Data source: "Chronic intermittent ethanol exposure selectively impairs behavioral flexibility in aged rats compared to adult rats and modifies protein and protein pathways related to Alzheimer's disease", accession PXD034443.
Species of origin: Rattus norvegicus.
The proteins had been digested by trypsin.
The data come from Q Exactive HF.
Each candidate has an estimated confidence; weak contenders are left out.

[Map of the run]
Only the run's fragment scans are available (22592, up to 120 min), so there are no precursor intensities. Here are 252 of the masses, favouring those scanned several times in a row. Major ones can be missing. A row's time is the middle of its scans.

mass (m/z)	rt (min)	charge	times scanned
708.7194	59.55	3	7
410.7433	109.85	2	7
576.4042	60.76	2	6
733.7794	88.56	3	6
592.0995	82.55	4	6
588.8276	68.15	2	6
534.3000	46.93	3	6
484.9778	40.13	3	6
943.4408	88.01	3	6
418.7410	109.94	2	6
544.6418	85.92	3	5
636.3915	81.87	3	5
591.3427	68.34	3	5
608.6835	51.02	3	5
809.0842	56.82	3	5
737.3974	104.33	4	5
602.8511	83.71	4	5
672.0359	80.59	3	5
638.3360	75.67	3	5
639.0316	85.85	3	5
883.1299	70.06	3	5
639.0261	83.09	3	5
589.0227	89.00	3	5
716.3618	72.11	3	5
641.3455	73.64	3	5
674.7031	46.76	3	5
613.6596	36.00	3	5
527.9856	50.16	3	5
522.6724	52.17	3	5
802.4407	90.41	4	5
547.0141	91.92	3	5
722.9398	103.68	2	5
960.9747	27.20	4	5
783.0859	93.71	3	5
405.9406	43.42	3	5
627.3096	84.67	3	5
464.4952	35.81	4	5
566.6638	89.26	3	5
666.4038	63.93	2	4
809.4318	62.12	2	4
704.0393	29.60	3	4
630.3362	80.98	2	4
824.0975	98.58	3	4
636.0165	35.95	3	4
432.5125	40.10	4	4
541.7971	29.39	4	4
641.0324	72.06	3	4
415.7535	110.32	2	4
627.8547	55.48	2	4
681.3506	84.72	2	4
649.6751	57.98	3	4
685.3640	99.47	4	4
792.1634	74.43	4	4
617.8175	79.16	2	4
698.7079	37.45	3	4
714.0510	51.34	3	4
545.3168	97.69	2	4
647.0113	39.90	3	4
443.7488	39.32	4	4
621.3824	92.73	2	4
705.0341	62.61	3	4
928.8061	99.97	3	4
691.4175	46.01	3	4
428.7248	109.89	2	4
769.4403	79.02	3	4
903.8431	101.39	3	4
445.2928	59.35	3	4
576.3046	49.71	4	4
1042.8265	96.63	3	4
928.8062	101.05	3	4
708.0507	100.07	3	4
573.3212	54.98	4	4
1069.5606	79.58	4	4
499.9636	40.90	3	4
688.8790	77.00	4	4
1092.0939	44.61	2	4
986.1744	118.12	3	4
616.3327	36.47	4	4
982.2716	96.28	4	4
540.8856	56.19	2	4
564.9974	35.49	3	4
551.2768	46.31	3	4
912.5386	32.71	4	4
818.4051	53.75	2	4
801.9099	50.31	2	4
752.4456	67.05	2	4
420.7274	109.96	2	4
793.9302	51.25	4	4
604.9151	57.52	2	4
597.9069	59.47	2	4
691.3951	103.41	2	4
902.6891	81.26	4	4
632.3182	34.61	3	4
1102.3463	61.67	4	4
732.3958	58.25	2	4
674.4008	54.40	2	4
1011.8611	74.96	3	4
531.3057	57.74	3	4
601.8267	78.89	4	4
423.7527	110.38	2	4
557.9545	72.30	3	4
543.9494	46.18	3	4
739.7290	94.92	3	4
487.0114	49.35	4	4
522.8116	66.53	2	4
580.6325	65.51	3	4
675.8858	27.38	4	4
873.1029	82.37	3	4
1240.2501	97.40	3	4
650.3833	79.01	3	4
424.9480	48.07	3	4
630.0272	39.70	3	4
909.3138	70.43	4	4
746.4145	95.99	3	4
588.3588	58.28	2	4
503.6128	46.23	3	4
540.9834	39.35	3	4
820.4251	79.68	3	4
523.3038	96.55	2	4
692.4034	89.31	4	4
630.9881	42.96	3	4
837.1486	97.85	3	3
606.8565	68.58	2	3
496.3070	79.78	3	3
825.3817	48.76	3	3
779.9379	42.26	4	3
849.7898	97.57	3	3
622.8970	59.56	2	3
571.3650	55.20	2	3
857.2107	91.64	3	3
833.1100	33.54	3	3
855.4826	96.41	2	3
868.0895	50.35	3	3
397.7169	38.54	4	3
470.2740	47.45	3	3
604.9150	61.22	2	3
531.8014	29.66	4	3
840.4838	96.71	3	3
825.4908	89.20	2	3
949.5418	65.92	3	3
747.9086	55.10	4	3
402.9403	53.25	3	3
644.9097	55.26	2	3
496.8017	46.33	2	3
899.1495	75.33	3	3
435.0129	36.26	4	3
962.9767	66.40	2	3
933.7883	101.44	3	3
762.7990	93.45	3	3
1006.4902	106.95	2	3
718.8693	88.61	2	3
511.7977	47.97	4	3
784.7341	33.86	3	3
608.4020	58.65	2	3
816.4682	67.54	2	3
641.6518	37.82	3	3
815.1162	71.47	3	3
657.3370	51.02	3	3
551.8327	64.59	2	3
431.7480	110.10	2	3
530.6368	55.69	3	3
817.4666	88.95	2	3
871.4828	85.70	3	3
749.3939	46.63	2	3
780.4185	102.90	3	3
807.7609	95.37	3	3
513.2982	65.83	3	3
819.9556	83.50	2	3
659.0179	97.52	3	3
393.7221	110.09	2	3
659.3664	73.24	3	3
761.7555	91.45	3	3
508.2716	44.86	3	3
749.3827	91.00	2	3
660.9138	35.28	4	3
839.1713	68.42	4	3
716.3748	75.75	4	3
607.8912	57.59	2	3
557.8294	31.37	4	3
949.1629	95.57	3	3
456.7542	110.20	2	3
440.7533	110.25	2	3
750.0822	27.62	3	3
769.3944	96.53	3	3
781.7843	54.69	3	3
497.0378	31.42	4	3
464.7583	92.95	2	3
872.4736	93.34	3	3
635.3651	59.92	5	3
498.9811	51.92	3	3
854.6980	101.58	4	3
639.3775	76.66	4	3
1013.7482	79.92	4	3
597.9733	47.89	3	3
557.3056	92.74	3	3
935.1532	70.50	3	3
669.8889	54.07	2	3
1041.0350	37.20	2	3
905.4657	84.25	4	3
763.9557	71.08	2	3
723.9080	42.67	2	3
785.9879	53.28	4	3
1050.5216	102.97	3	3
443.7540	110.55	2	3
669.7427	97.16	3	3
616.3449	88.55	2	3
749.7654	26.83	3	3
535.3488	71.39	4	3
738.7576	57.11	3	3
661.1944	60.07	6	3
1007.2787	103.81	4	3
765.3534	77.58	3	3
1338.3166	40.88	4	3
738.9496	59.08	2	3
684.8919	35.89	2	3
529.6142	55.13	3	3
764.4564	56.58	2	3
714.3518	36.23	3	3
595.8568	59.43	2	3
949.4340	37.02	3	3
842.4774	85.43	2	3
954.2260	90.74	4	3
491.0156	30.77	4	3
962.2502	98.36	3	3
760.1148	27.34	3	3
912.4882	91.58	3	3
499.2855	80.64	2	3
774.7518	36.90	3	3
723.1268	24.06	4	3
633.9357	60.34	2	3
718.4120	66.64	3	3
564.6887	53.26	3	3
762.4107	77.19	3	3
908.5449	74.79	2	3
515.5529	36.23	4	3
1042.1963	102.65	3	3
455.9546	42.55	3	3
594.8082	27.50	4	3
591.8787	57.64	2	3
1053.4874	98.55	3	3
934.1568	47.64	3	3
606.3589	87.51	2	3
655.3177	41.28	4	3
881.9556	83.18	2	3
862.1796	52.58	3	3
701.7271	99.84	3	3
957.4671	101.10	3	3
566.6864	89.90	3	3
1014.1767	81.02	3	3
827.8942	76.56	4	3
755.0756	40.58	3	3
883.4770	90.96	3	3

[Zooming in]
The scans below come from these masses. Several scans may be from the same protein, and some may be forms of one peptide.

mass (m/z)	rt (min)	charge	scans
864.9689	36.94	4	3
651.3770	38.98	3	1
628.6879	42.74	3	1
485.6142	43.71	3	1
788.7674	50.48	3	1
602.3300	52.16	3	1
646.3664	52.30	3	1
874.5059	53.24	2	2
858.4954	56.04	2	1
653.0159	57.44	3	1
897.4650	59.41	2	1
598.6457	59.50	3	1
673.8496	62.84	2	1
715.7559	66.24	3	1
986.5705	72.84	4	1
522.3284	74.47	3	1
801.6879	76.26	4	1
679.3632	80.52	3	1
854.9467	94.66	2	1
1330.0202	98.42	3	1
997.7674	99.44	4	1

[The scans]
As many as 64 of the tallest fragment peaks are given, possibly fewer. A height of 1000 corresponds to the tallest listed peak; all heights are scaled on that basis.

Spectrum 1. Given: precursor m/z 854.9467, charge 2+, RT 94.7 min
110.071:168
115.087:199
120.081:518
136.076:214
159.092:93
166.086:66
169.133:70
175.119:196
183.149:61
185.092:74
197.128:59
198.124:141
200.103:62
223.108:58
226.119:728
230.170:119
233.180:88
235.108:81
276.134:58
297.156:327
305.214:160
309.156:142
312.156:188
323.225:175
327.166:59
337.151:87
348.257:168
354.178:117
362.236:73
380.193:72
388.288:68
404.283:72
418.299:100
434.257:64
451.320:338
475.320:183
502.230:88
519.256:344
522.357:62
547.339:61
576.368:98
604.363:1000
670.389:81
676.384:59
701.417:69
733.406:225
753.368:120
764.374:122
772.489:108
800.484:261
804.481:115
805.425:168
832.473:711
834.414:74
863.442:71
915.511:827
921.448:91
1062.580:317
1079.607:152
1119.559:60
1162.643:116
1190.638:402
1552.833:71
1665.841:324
Peak labels: y1 (166.086) | y2 (223.108) | y5 (519.256) | b1 (362.236) | b2 (475.320) | b3 (604.363) | b4 (701.417) | b5 (800.484) | b6 (915.511) | b7 (1062.580) | b8 (1190.638) | y3-H2O (276.134) | y5-NH3 (502.230) | a3 (576.368) | a5 (772.489) | a8 (1162.643) | int(PQA) (297.156) | int(PVD) (312.156) | int(QPQ) (354.178) | immonium F (120.081) | intact tag (305.214)
Shortlist:
* [TMTpro]-GLEPVDFQPQAGF [secure]
From: CXXC motif containing zinc binding protein (Czib, Q498R7)

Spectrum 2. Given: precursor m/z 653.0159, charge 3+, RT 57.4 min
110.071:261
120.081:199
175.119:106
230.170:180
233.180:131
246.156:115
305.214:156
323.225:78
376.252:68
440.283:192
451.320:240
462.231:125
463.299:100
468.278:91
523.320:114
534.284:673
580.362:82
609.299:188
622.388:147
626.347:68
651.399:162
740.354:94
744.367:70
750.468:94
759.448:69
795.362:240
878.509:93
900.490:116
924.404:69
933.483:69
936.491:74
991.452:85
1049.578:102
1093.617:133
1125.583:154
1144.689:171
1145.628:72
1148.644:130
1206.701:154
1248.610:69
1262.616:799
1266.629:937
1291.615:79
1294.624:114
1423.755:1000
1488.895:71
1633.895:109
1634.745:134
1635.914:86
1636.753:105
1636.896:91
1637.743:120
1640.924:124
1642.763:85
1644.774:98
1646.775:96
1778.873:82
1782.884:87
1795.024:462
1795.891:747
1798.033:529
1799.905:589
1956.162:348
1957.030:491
Peak labels: no assignments
Shortlist: no confident match

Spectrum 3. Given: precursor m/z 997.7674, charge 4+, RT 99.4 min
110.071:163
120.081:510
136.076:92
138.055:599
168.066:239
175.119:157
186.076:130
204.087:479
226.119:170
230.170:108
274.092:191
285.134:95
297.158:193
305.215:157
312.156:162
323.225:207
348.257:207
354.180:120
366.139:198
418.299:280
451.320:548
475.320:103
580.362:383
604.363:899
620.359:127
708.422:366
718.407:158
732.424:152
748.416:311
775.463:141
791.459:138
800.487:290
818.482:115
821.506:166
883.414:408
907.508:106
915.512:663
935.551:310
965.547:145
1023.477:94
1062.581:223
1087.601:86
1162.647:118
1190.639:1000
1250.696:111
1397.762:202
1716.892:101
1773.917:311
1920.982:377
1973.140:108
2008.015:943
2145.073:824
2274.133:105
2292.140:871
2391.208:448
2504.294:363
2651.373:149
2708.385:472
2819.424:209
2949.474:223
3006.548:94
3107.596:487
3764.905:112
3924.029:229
Compared with scan 1, this peptide measures about 2279.16 Da heavier. Shared peaks include that scan's b2, b3, b5, b6, b7 and b8.
Peak labels: y1 (451.320) | y2 (580.362) | y3 (708.422) | y4 (821.506) | y5 (935.551) | y8 (1250.696) | y9 (1397.762) | b2 (475.320) | b3 (604.363) | b5 (800.487) | b6 (915.512) | b7 (1062.581) | b8 (1190.639) | a8 (1162.647) | int(PQA) (297.158) | int(PVD) (312.156) | int(QPQ) (354.180) | immonium F (120.081) | intact tag (305.215)
Shortlist:
* [TMTpro]-GLEPVDFQPQAGFAAEGVESGTVFSDINLQEK[TMTpro] [probable]
From: CXXC motif containing zinc binding protein (Czib, Q498R7)

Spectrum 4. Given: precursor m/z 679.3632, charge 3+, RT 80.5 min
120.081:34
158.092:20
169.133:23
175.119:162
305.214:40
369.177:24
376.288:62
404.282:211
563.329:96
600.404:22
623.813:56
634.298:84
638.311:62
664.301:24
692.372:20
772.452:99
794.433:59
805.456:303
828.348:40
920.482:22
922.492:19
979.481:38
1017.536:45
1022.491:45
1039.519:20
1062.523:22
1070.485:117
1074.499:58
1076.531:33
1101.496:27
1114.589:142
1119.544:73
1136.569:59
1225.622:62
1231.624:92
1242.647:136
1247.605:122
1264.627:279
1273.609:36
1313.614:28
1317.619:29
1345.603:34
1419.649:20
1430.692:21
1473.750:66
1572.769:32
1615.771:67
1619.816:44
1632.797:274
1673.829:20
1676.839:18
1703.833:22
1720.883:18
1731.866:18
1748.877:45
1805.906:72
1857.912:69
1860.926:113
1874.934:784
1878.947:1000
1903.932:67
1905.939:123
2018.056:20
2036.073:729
Peak labels: y1 (175.119) | y4 (563.329) | y5 (692.372) | y6 (805.456) | y7 (920.482) | y8 (1017.536) | y9 (1114.589) | y10 (1242.647) | y14 (1632.797) | b1 (404.282) | b3 (600.404) | b5 (794.433) | b6 (922.492) | b9 (1231.624) | b11 (1473.750) | b13 (1748.877) | y1-NH3 (158.092) | y10-NH3 (1225.622) | y12-NH3 (1419.649) | y14-NH3 (1615.771) | a1 (376.288) | a13 (1720.883) | precursor (2036.073) | immonium F (120.081) | intact tag (305.214)
Shortlist:
* [TMTpro]-VPVGDQPPDIEFQIR with a sodium ion in place of a proton (+21.982 Da) (unlocalised) [probable]
From: Dynamin-1 (Dnm1, P21575)

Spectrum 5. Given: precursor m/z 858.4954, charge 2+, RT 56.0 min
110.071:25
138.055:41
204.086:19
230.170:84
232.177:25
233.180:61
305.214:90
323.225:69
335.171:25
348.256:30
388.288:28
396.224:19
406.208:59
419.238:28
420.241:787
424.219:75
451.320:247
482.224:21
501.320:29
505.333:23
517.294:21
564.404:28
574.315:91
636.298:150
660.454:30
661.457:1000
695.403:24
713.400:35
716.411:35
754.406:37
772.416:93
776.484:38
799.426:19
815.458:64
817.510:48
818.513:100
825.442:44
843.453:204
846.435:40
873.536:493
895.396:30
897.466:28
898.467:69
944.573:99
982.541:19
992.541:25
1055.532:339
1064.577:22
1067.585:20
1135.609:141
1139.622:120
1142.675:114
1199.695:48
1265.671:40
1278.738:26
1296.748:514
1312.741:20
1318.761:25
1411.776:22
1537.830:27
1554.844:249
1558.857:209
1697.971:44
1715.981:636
Peak labels: y1 (451.320) | y2 (564.404) | y3 (661.457) | y4 (776.484) | y5 (873.536) | y6 (944.573) | y8 (1142.675) | y9 (1199.695) | y10 (1296.748) | b1 (420.241) | b2 (517.294) | b3 (574.315) | b5 (772.416) | b6 (843.453) | b8 (1055.532) | b10 (1265.671) | y10-H2O (1278.738) | b5-H2O (754.406) | b6-H2O (825.442) | a6 (815.458) | precursor (1715.981) | int(PGPTA) (424.219) | int(PTAPD) (482.224) | intact tag (305.214)
Shortlist:
* [TMTpro]-DPGPTAPDPLK[TMTpro] [secure]
From: Microtubule-associated protein 6 (Map6, Q63560)

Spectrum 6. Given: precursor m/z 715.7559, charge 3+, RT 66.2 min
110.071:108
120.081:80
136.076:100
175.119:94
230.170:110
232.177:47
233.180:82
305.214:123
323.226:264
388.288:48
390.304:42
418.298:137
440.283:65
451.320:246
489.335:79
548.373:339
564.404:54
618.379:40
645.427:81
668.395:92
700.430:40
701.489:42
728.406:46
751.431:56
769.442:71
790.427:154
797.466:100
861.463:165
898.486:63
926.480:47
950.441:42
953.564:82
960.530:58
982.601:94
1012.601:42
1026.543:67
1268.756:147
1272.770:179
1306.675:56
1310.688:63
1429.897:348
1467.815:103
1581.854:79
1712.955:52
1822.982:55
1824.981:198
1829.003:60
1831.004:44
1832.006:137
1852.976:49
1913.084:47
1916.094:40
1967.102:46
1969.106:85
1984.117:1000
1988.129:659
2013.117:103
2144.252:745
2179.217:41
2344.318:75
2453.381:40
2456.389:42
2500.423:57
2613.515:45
Peak labels: y1 (451.320) | y2 (564.404) | b7 (1467.815) | b8 (1581.854) | immonium Y (136.076) | intact tag (305.214)
Shortlist:
* [TMTpro]-K[TMTpro]YMLSVDNLK[TMTpro] and a sodium ion in place of a proton (+21.982 Da), position not fixed by the fragments [outside chance]
From: Dynamin-1 (Dnm1, P21575), if the peptide is right

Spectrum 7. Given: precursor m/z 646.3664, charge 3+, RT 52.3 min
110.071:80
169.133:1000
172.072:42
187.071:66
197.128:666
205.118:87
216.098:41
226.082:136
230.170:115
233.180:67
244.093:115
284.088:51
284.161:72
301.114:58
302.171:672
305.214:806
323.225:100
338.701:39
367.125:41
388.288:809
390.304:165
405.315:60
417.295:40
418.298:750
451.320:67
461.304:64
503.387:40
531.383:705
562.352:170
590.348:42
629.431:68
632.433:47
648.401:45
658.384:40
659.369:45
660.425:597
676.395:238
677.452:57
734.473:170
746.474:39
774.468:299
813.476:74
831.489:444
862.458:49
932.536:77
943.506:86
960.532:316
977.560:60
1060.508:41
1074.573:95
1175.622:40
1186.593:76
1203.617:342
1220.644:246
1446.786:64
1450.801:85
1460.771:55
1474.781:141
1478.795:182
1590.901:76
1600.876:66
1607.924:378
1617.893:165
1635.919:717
Peak labels: y2 (205.118) | y3 (302.171) | y4 (734.473) | y6 (977.560) | b1 (418.298) | b2 (531.383) | b3 (660.425) | b4 (774.468) | b5 (831.489) | b6 (960.532) | b7 (1074.573) | b8 (1203.617) | b9 (1635.919) | y3-H2O (284.161) | b5-H2O (813.476) | b6-NH3 (943.506) | b8-NH3 (1186.593) | a1 (390.304) | a2 (503.387) | a3 (632.433) | a4 (746.474) | a6 (932.536) | a8 (1175.622) | a9 (1607.924) | int(PV-CO) (169.133) | int(NG) (172.072) | int(GE) (187.071) | int(PV) (197.128) | int(EN-CO) (216.098) | int(EN-H2O) (226.082) | int(EN) (244.093) | int(ENG) (301.114) | int(EK[TMTpro]) (562.352) | int(K[TMTpro]PV) (629.431) | int(NEK[TMTpro]-H2O) (658.384) | int(NEK[TMTpro]) (676.395) | intact tag (305.214)
Shortlist:
* [TMTpro]-IIENGENEK[TMTpro]PVS [secure]
From: Oligoribonuclease, mitochondrial (Rexo2, Q5U1X1)

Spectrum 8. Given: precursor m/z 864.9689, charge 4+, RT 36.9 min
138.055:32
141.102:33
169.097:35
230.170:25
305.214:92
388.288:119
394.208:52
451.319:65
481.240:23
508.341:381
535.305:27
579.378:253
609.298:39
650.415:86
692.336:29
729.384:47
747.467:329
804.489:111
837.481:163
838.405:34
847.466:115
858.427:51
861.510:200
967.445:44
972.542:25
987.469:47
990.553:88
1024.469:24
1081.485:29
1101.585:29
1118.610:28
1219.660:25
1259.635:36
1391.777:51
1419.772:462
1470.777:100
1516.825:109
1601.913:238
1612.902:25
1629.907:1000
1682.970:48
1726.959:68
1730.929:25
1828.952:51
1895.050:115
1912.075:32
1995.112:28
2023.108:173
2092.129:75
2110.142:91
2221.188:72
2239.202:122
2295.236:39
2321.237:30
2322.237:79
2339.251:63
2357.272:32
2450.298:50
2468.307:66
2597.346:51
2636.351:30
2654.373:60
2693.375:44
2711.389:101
Peak labels: y1 (451.319) | y2 (508.341) | y3 (579.378) | y4 (650.415) | y5 (747.467) | y6 (804.489) | y7 (861.510) | y8 (990.553) | y9 (1118.610) | y10 (1219.660) | b2 (535.305) | b4 (729.384) | b5 (858.427) | b6 (987.469) | b7 (1419.772) | b8 (1516.825) | b9 (1629.907) | b10 (1726.959) | b12 (1895.050) | b13 (2023.108) | b14 (2110.142) | b16 (2339.251) | y8-H2O (972.542) | y9-NH3 (1101.585) | b14-H2O (2092.129) | b15-NH3 (2221.188) | b16-H2O (2321.237) | b16-NH3 (2322.237) | b17-NH3 (2450.298) | b19-NH3 (2636.351) | b20-NH3 (2693.375) | a7 (1391.777) | a9 (1601.913) | a13 (1995.112) | int(PA-CO) (141.102) | int(PA) (169.097) | int(PPAQ) (394.208) | int(PPAQS) (481.240) | int(PPAQSQ) (609.298) | intact tag (305.214)
Shortlist:
* [TMTpro]-TEGHEEK[TMTpro]PLPPAQSQTQEGGPAAGK[TMTpro] [secure]
From: Microtubule-associated protein 6 (Map6, Q63560)

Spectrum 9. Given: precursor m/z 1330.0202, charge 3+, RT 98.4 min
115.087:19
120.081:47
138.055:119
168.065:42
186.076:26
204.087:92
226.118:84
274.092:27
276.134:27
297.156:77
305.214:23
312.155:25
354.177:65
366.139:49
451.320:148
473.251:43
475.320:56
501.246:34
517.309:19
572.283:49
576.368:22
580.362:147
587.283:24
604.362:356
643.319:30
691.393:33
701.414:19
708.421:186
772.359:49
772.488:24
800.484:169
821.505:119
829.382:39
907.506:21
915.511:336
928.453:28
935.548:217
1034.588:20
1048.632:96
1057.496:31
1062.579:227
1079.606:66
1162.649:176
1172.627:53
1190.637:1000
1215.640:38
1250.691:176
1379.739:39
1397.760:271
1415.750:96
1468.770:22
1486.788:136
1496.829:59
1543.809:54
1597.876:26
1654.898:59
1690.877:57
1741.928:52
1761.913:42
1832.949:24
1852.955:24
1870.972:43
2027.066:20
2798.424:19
Same neutral mass as scan 3, at another charge. Shared peaks include scan 3's b8, y1, y2, y3, y4, y5, y8 and y9.
Peak labels: y1 (451.320) | y2 (580.362) | y3 (708.421) | y4 (821.505) | y5 (935.548) | y6 (1048.632) | y8 (1250.691) | y9 (1397.760) | y10 (1496.829) | y11 (1597.876) | y12 (1654.898) | y13 (1741.928) | y14 (1870.972) | y16 (2027.066) | y24 (2798.424) | b2 (475.320) | b3 (604.362) | b4 (701.414) | b5 (800.484) | b6 (915.511) | b7 (1062.579) | b8 (1190.637) | b10 (1415.750) | b11 (1486.788) | b12 (1543.809) | b13 (1690.877) | b14 (1761.913) | b15 (1832.949) | y3-NH3 (691.393) | y9-H2O (1379.739) | y14-H2O (1852.955) | b8-H2O (1172.627) | b11-H2O (1468.770) | a3 (576.368) | a5 (772.488) | a7 (1034.588) | a8 (1162.649) | int(QP) (226.118) | int(FQ) (276.134) | int(PQA) (297.156) | int(PVD) (312.155) | int(QPQ) (354.177) | int(FQPQ) (501.246) | int(PQAGFA) (572.283) | int(PVDFQ) (587.283) | immonium F (120.081) | intact tag (305.214)
Shortlist:
* [TMTpro]-GLEPVDFQPQAGFAAEGVESGTVFSDINLQEK[TMTpro] [secure]
From: CXXC motif containing zinc binding protein (Czib, Q498R7)

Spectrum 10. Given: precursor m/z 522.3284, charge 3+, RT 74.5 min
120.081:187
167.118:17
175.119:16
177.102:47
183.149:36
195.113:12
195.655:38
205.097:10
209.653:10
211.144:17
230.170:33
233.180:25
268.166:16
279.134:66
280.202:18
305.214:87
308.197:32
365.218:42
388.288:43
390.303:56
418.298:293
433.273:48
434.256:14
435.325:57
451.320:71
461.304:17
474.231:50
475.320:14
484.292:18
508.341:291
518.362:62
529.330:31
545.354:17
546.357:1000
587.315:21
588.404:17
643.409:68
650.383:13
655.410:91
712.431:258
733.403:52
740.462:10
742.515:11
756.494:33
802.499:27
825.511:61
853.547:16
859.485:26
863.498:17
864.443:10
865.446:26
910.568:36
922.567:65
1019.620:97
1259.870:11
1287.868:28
Peak labels: y1 (451.320) | y2 (508.341) | y3 (655.410) | y4 (712.431) | y5 (825.511) | y6 (922.567) | y7 (1019.620) | b1 (418.298) | b2 (546.357) | b3 (643.409) | b4 (740.462) | b5 (853.547) | b6 (910.568) | b2-NH3 (529.330) | a1 (390.303) | a2 (518.362) | int(PP-CO) (167.118) | int(GF-CO) (177.102) | int(PL-CO) (183.149) | int(PP) (195.113) | int(GF) (205.097) | int(PL) (211.144) | int(PLG) (268.166) | int(PPL) (308.197) | int(PPLG) (365.218) | immonium F (120.081) | intact tag (305.214)
Shortlist:
* [TMTpro]-IQPPLGFGK[TMTpro] [secure]
From: Voltage-dependent L-type calcium channel subunit alpha-1C (Cacna1c, P22002) (or a close relative)

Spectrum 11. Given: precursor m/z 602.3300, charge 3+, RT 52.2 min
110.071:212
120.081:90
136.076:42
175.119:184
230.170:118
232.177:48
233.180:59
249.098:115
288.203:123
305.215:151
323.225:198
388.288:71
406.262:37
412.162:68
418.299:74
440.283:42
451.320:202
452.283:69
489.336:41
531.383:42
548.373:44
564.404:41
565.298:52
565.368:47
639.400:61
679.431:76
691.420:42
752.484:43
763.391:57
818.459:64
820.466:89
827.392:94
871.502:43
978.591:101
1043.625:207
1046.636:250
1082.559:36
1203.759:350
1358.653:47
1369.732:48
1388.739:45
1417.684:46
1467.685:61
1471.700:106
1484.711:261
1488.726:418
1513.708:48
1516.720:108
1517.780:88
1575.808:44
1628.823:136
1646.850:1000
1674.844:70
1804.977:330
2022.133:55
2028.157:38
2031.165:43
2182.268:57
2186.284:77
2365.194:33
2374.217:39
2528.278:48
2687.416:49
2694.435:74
Peak labels: y1 (175.119) | y2 (288.203) | y5 (978.591) | y8 (1369.732) | b2 (565.298) | b4 (827.392) | b6 (1388.739) | b7 (1517.780) | precursor (1804.977) | immonium F (120.081) | intact tag (305.215)
Shortlist:
* [TMTpro]-MEFDEK[TMTpro]ELR [probable]
From: Dynamin-1 (Dnm1, P21575)

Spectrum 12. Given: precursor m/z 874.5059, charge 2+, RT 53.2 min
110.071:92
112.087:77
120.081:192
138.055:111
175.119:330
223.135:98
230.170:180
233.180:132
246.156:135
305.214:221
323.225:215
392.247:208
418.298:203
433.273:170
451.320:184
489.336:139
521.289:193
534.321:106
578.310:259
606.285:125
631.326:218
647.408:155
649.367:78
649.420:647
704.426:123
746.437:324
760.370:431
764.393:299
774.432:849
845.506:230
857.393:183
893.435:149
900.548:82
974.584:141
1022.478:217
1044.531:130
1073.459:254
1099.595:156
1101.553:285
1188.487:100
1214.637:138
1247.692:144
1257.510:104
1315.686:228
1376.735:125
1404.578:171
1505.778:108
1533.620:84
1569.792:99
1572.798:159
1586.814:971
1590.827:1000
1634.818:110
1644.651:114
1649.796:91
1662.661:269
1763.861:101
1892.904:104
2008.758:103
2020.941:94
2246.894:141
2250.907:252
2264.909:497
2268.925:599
Peak labels: y1 (451.320) | y3 (649.420) | y6 (974.584) | b1 (392.247) | b2 (521.289) | b3 (578.310) | b5 (774.432) | b8 (1099.595) | a5 (746.437) | intact tag (305.214)
Shortlist:
* [TMTpro]-SQ[Deamidated]GPVVPEPTK[TMTpro] [secure]
From: Microtubule-associated protein 6 (Map6, Q63560)

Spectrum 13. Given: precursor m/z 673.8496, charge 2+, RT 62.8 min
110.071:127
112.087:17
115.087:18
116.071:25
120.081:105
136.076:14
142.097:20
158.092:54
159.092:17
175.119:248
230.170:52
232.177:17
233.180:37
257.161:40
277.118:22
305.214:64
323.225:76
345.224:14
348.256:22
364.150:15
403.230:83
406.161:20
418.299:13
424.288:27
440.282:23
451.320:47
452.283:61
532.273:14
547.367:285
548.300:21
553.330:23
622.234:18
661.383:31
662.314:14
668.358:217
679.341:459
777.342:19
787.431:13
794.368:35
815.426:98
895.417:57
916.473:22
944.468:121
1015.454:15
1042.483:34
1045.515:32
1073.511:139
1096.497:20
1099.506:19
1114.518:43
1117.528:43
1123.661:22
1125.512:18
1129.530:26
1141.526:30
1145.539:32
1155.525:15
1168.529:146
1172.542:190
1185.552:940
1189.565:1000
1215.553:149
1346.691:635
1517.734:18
Peak labels: y1 (175.119) | y3 (403.230) | y4 (532.273) | y5 (679.341) | y6 (794.368) | y7 (895.417) | b1 (452.283) | b2 (553.330) | b3 (668.358) | b4 (815.426) | b5 (944.468) | b6 (1073.511) | y1-NH3 (158.092) | y2-NH3 (257.161) | y5-NH3 (662.314) | y6-NH3 (777.342) | a1 (424.288) | a4 (787.431) | a5 (916.473) | a6 (1045.515) | precursor (1346.691) | int(TDF) (364.150) | int(FEE) (406.161) | immonium R-NH3 (112.087) | immonium F (120.081) | intact tag (305.214)
Shortlist:
* [TMTpro]-FTDFEEVR [secure]
From: Dynamin-1 (Dnm1, P21575)

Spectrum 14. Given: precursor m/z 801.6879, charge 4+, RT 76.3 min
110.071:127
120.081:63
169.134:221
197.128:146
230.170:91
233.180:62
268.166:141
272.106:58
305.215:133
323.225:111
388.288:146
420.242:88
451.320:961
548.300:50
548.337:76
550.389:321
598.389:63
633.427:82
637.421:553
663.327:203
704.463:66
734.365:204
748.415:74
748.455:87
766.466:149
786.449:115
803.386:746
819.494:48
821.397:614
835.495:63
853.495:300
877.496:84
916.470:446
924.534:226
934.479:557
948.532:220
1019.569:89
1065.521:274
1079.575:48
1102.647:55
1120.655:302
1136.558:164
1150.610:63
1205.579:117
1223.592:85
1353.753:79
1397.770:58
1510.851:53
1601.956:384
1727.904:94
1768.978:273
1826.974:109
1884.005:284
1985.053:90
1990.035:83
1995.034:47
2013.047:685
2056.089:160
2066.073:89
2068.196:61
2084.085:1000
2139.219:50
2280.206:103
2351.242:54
Peak labels: y1 (451.320) | y2 (550.389) | y3 (637.421) | y4 (766.466) | y5 (853.495) | y6 (924.534) | y8 (1120.655) | b1 (420.242) | b2 (548.300) | b3 (663.327) | b4 (734.365) | b5 (821.397) | b6 (934.479) | b7 (1065.521) | b8 (1136.558) | b9 (1223.592) | b11 (1768.978) | y4-H2O (748.455) | y8-H2O (1102.647) | b5-H2O (803.386) | b6-H2O (916.470) | b9-H2O (1205.579) | b13-NH3 (1995.034) | b14-NH3 (2066.073) | int(PV-CO) (169.134) | int(PV) (197.128) | int(APV) (268.166) | int(SLK[TMTpro]) (633.427) | int(ASLK[TMTpro]) (704.463) | intact tag (305.215)
Shortlist:
* [TMTpro]-DQN[Deamidated]ASIMASLK[TMTpro]NEAPVASESVK[TMTpro] isolated at M+1 [probable]
From: Microtubule-associated protein 6 (Map6, Q63560)

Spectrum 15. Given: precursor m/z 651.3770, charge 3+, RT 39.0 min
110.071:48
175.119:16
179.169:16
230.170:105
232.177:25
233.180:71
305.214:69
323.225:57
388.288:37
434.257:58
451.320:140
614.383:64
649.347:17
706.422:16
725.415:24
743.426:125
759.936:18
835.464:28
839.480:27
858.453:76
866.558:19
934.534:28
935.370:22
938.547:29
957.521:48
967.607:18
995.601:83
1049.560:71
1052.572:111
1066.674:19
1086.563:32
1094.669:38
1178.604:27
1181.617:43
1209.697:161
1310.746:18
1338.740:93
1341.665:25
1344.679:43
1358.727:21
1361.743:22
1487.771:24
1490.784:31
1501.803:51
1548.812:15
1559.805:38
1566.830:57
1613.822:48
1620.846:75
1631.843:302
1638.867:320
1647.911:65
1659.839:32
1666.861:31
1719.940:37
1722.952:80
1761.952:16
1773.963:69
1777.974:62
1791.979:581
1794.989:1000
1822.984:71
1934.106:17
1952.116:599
Peak labels: y1 (451.320) | y2 (614.383) | y3 (743.426) | y4 (858.453) | y5 (957.521) | y6 (1086.563) | y7 2+ (759.936) | b1 (434.257) | b2 (866.558) | b3 (995.601) | b4 (1094.669) | b5 (1209.697) | b6 (1338.740) | b7 (1501.803) | y3-H2O (725.415) | a3 (967.607) | a4 (1066.674) | a6 (1310.746) | precursor (1952.116) | intact tag (305.214)
Shortlist:
* [TMTpro]-EK[TMTpro]EVDEYK[TMTpro] [secure]
From: Dynamin-1 (Dnm1, P21575)

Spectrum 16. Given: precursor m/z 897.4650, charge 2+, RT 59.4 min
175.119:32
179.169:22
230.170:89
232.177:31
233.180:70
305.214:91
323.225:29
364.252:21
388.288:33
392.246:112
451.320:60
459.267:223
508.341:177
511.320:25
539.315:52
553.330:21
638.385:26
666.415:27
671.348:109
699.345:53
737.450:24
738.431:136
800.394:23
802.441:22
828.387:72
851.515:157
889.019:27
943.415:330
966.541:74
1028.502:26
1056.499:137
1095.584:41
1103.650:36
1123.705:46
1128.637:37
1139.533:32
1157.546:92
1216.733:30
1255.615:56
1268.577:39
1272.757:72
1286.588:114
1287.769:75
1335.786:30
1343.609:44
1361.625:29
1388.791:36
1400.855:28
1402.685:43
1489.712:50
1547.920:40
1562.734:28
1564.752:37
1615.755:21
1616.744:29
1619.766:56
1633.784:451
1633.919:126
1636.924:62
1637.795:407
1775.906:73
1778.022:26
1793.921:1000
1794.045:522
Peak labels: y1 (451.320) | y2 (508.341) | y4 (738.431) | y5 (851.515) | y6 (966.541) | y7 (1095.584) | y8 (1255.615) | y9 (1402.685) | b1 (392.246) | b2 (539.315) | b3 (699.345) | b4 (828.387) | b5 (943.415) | b6 (1056.499) | b7 (1157.546) | b8 (1286.588) | b9 (1343.609) | b7-H2O (1139.533) | b8-H2O (1268.577) | a1 (364.252) | a2 (511.320) | a3 (671.348) | a4 (800.394) | a6 (1028.502) | precursor (1793.921) | intact tag (305.214)
Shortlist:
* [TMTpro]-SFC[Carbamidomethyl]EDLTEGK[TMTpro] [secure]
From: Geranylgeranyl pyrophosphate synthase (Ggps1, Q6F596)

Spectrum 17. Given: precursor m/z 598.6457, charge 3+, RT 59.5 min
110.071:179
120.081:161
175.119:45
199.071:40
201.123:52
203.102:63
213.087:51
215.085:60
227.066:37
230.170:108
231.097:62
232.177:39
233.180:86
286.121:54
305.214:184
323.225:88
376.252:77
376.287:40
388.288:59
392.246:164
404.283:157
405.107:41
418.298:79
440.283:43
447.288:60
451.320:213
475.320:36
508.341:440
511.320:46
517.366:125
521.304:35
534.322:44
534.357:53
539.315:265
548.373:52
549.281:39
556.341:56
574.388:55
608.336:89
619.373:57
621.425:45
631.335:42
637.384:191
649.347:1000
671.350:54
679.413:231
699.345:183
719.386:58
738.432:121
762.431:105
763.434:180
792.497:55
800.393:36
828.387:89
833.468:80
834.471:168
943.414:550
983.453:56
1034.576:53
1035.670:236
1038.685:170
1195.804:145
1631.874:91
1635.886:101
Same neutral mass as scan 16, at another charge and at about the same time. The peaks in common include that scan's b1, b2, b3, b4, b5, y1, y2 and y4.
Peak labels: y1 (451.320) | y2 (508.341) | y3 (637.384) | y4 (738.432) | b1 (392.246) | b2 (539.315) | b3 (699.345) | b4 (828.387) | b5 (943.414) | y3-H2O (619.373) | b2-H2O (521.304) | a2 (511.320) | a3 (671.350) | a4 (800.393) | int(C[Carbamidomethyl]ED) (405.107) | immonium F (120.081) | intact tag (305.214)
Shortlist:
* [TMTpro]-SFC[Carbamidomethyl]EDLTEGK[TMTpro] [secure]
From: Geranylgeranyl pyrophosphate synthase (Ggps1, Q6F596)

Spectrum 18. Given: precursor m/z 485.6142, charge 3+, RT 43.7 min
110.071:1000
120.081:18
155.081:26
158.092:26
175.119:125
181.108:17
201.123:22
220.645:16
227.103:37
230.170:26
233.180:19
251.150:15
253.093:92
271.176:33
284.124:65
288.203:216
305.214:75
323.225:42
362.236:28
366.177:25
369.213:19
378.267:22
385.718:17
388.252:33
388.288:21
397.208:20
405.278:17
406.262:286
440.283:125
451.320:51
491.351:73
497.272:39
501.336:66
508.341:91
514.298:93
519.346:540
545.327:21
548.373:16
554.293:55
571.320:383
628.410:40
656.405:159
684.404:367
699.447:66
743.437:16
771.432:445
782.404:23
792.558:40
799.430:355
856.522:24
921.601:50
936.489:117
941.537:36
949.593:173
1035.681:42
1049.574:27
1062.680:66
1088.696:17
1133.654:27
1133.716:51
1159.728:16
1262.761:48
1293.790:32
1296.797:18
Peak labels: y1 (175.119) | y2 (288.203) | y4 (514.298) | y5 (571.320) | y6 (684.404) | y7 (799.430) | y8 (936.489) | y9 (1049.574) | b1 (406.262) | b2 (519.346) | b3 (656.405) | b4 (771.432) | b6 (941.537) | y1-NH3 (158.092) | y2-NH3 (271.176) | y4-NH3 (497.272) | y5-NH3 (554.293) | y7-NH3 (782.404) | b2-H2O (501.336) | a1 (378.267) | a2 (491.351) | a3 (628.410) | a4 (743.437) | int(GP) (155.081) | int(PE) (227.103) | int(LH) (251.150) | int(HD) (253.093) | int(GPE) (284.124) | int(LHD) (366.177) | int(IGPE) (397.208) | immonium H (110.071) | intact tag (305.214)
Shortlist:
* [TMTpro]-TLHDIGPEIR [secure]
From: Voltage-dependent L-type calcium channel subunit alpha-1C (Cacna1c, P22002) (or a close relative)

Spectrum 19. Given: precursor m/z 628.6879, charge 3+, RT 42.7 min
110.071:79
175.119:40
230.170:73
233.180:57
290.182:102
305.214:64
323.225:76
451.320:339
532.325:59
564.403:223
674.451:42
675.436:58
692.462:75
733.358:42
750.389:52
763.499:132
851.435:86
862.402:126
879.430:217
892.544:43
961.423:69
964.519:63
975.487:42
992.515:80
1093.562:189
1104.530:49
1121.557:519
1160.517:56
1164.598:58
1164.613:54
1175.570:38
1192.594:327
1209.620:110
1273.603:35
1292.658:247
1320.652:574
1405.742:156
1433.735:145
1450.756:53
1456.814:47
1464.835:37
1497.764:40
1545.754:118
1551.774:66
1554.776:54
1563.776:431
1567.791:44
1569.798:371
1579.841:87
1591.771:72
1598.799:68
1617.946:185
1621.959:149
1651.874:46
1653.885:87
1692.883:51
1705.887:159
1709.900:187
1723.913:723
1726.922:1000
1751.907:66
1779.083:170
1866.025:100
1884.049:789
Peak labels: y1 (451.320) | y2 (564.403) | y3 (692.462) | y4 (763.499) | y5 (892.544) | b3 (750.389) | b4 (879.430) | b5 (992.515) | b6 (1121.557) | b7 (1192.594) | b8 (1320.652) | b9 (1433.735) | y3-H2O (674.451) | y3-NH3 (675.436) | y9-H2O (1405.742) | b3-NH3 (733.358) | b4-NH3 (862.402) | b5-NH3 (975.487) | b6-NH3 (1104.530) | b7-NH3 (1175.570) | a4 (851.435) | a5 (964.519) | a6 (1093.562) | a7 (1164.598) | a8 (1292.658) | precursor (1884.049) | intact tag (305.214)
Shortlist:
* [TMTpro]-RC[Carbamidomethyl]EELEAQLK[TMTpro] [secure]
From: Coiled-coil domain containing 92 (Ccdc92, A0ABK0LGU1)

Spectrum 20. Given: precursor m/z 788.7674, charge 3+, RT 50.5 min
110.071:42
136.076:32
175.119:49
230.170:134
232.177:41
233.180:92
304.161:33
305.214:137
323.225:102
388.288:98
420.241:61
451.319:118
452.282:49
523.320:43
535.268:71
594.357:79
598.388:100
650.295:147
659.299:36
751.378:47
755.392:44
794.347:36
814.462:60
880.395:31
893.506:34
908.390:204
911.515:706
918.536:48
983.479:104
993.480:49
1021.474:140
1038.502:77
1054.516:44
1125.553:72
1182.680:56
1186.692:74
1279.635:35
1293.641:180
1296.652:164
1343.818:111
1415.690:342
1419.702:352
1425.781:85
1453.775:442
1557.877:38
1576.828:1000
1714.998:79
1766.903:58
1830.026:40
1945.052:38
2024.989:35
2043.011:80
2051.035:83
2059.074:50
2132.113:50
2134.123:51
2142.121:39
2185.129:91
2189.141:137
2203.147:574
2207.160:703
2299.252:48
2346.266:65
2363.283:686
Peak labels: y1 (451.319) | y2 (598.388) | y4 (814.462) | y5 (911.515) | y6 (1343.818) | y10 (1714.998) | y11 (1830.026) | y12 (1945.052) | b1 (420.241) | b2 (535.268) | b3 (650.295) | b5 (794.347) | b6 (908.390) | b7 (1021.474) | b8 (1453.775) | b11 (1766.903) | y5-H2O (893.506) | a6 (880.395) | a7 (993.480) | a8 (1425.781) | intact tag (305.214)
Shortlist:
* [TMTpro]-DDDSGNIK[TMTpro]PSEFK[TMTpro] [secure]
From: CD2-associated protein (Cd2ap, F1LRS8)
Probable co-eluting peptide: [TMTpro]-FAAPVQPEEER/2 at m/z 788.92, with y1 (175.119) | y2 (304.161) | b2 (523.320) | b3 (594.357) | y5 (659.299) | b6 (918.536) | y8 (983.479) | y9 (1054.516) | y10 (1125.553)

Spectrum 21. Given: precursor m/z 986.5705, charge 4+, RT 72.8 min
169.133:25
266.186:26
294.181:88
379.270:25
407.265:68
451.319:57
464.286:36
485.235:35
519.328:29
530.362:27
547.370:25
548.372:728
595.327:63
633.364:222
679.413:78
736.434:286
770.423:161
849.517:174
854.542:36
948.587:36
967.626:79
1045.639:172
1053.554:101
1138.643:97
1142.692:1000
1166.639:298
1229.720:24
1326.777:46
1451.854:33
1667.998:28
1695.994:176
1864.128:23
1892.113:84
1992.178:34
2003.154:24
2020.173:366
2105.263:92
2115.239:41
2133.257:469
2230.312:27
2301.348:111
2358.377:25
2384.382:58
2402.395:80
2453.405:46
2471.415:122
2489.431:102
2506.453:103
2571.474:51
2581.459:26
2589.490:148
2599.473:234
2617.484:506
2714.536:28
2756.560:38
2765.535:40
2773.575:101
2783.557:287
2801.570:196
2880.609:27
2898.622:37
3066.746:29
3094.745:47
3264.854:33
Peak labels: y1 (451.319) | y2 (548.372) | y3 (679.413) | y4 (736.434) | y5 (849.517) | y6 (948.587) | y7 (1045.639) | y8 (1142.692) | y9 (1229.720) | y10 (1326.777) | b3 (633.364) | b4 (770.423) | b6 (1053.554) | b7 (1166.639) | b9 (1695.994) | b11 (1892.113) | b12 (2020.173) | b13 (2133.257) | b14 (2230.312) | b15 (2301.348) | b16 (2402.395) | b17 (2489.431) | b18 (2617.484) | b19 (2714.536) | b20 (2801.570) | b21 (2898.622) | b23 (3094.745) | b25 (3264.854) | y2-H2O (530.362) | b12-NH3 (2003.154) | b13-H2O (2115.239) | b16-H2O (2384.382) | b17-H2O (2471.415) | b18-H2O (2599.473) | b20-H2O (2783.557) | b21-H2O (2880.609) | a7 (1138.643) | a9 (1667.998) | a11 (1864.128) | a12 (1992.178) | a13 (2105.263) | a18 (2589.490) | a20 (2773.575) | a23 (3066.746) | int(PPV) (294.181) | int(PPVL) (407.265) | int(PPVLG) (464.286) | int(PATSQ) (485.235) | int(PPVLGM) (595.327) | int(PK[TMTpro]PVQ) (854.542) | int(PK[TMTpro]PVQI) (967.626)
Shortlist:
* [TMTpro]-RGDHPWIPK[TMTpro]PVQIPATSQPSPPVLGMPK[TMTpro] [secure]
From: Microtubule-associated protein 6 (Map6, Q63560)

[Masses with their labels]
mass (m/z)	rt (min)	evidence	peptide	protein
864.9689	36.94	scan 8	[TMTpro]-TEGHEEK[TMTpro]PLPPAQSQTQEGGPAAGK[TMTpro]	Map6
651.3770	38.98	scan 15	[TMTpro]-EK[TMTpro]EVDEYK[TMTpro]	Dnm1
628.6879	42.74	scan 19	[TMTpro]-RC[Carbamidomethyl]EELEAQLK[TMTpro]	Ccdc92
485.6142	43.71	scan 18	[TMTpro]-TLHDIGPEIR	Cacna1c (or a close relative)
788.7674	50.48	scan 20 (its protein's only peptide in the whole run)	[TMTpro]-DDDSGNIK[TMTpro]PSEFK[TMTpro]	Cd2ap (rests on one peptide)
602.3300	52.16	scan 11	[TMTpro]-MEFDEK[TMTpro]ELR	Dnm1
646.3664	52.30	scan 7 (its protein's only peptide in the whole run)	[TMTpro]-IIENGENEK[TMTpro]PVS	Rexo2 (rests on one peptide)
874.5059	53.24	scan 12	[TMTpro]-SQ[Deamidated]GPVVPEPTK[TMTpro]	Map6
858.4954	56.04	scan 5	[TMTpro]-DPGPTAPDPLK[TMTpro]	Map6
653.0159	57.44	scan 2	not assigned	-
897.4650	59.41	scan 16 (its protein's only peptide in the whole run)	[TMTpro]-SFC[Carbamidomethyl]EDLTEGK[TMTpro]	Ggps1 (rests on one peptide)
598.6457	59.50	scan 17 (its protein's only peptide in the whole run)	[TMTpro]-SFC[Carbamidomethyl]EDLTEGK[TMTpro]	Ggps1 (rests on one peptide)
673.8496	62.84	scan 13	[TMTpro]-FTDFEEVR	Dnm1
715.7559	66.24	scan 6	[TMTpro]-K[TMTpro]YMLSVDNLK[TMTpro], carrying a sodium ion in place of a proton (+21.982 Da) at an undetermined site (only a guess)	Dnm1, if the peptide is right
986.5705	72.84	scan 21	[TMTpro]-RGDHPWIPK[TMTpro]PVQIPATSQPSPPVLGMPK[TMTpro]	Map6
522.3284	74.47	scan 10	[TMTpro]-IQPPLGFGK[TMTpro]	Cacna1c (or a close relative)
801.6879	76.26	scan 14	[TMTpro]-DQN[Deamidated]ASIMASLK[TMTpro]NEAPVASESVK[TMTpro] isolated at M+1	Map6
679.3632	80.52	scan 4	[TMTpro]-VPVGDQPPDIEFQIR plus a sodium ion in place of a proton (+21.982 Da), site not determined	Dnm1
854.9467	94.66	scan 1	[TMTpro]-GLEPVDFQPQAGF	Czib
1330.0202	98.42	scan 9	[TMTpro]-GLEPVDFQPQAGFAAEGVESGTVFSDINLQEK[TMTpro]	Czib
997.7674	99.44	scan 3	[TMTpro]-GLEPVDFQPQAGFAAEGVESGTVFSDINLQEK[TMTpro]	Czib

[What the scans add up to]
- Scans 1, 3 and 9: 2 peptides of CXXC motif containing zinc binding protein (Czib, Q498R7). These scans cover residues 104-135 of its 160 residues.
- Scans 4, 11, 13 and 15: 4 peptides of Dynamin-1 (Dnm1, P21575). These scans cover residues 91-98, 143-157, 308-315 and 377-385 of its 864 residues. Scan 6 may belong here too.
- Scans 5, 8, 12, 14 and 21: 5 peptides of Microtubule-associated protein 6 (Map6, Q63560). These scans cover residues 166-193, 248-272, 791-812, 842-852 and 909-919 of its 952 residues.
- Scans 10 and 18: 2 peptides of Voltage-dependent L-type calcium channel subunit alpha-1C (Cacna1c, P22002). These scans cover residues 1553-1561 and 1686-1695 of its 2169 residues. Each could also come from a close relative.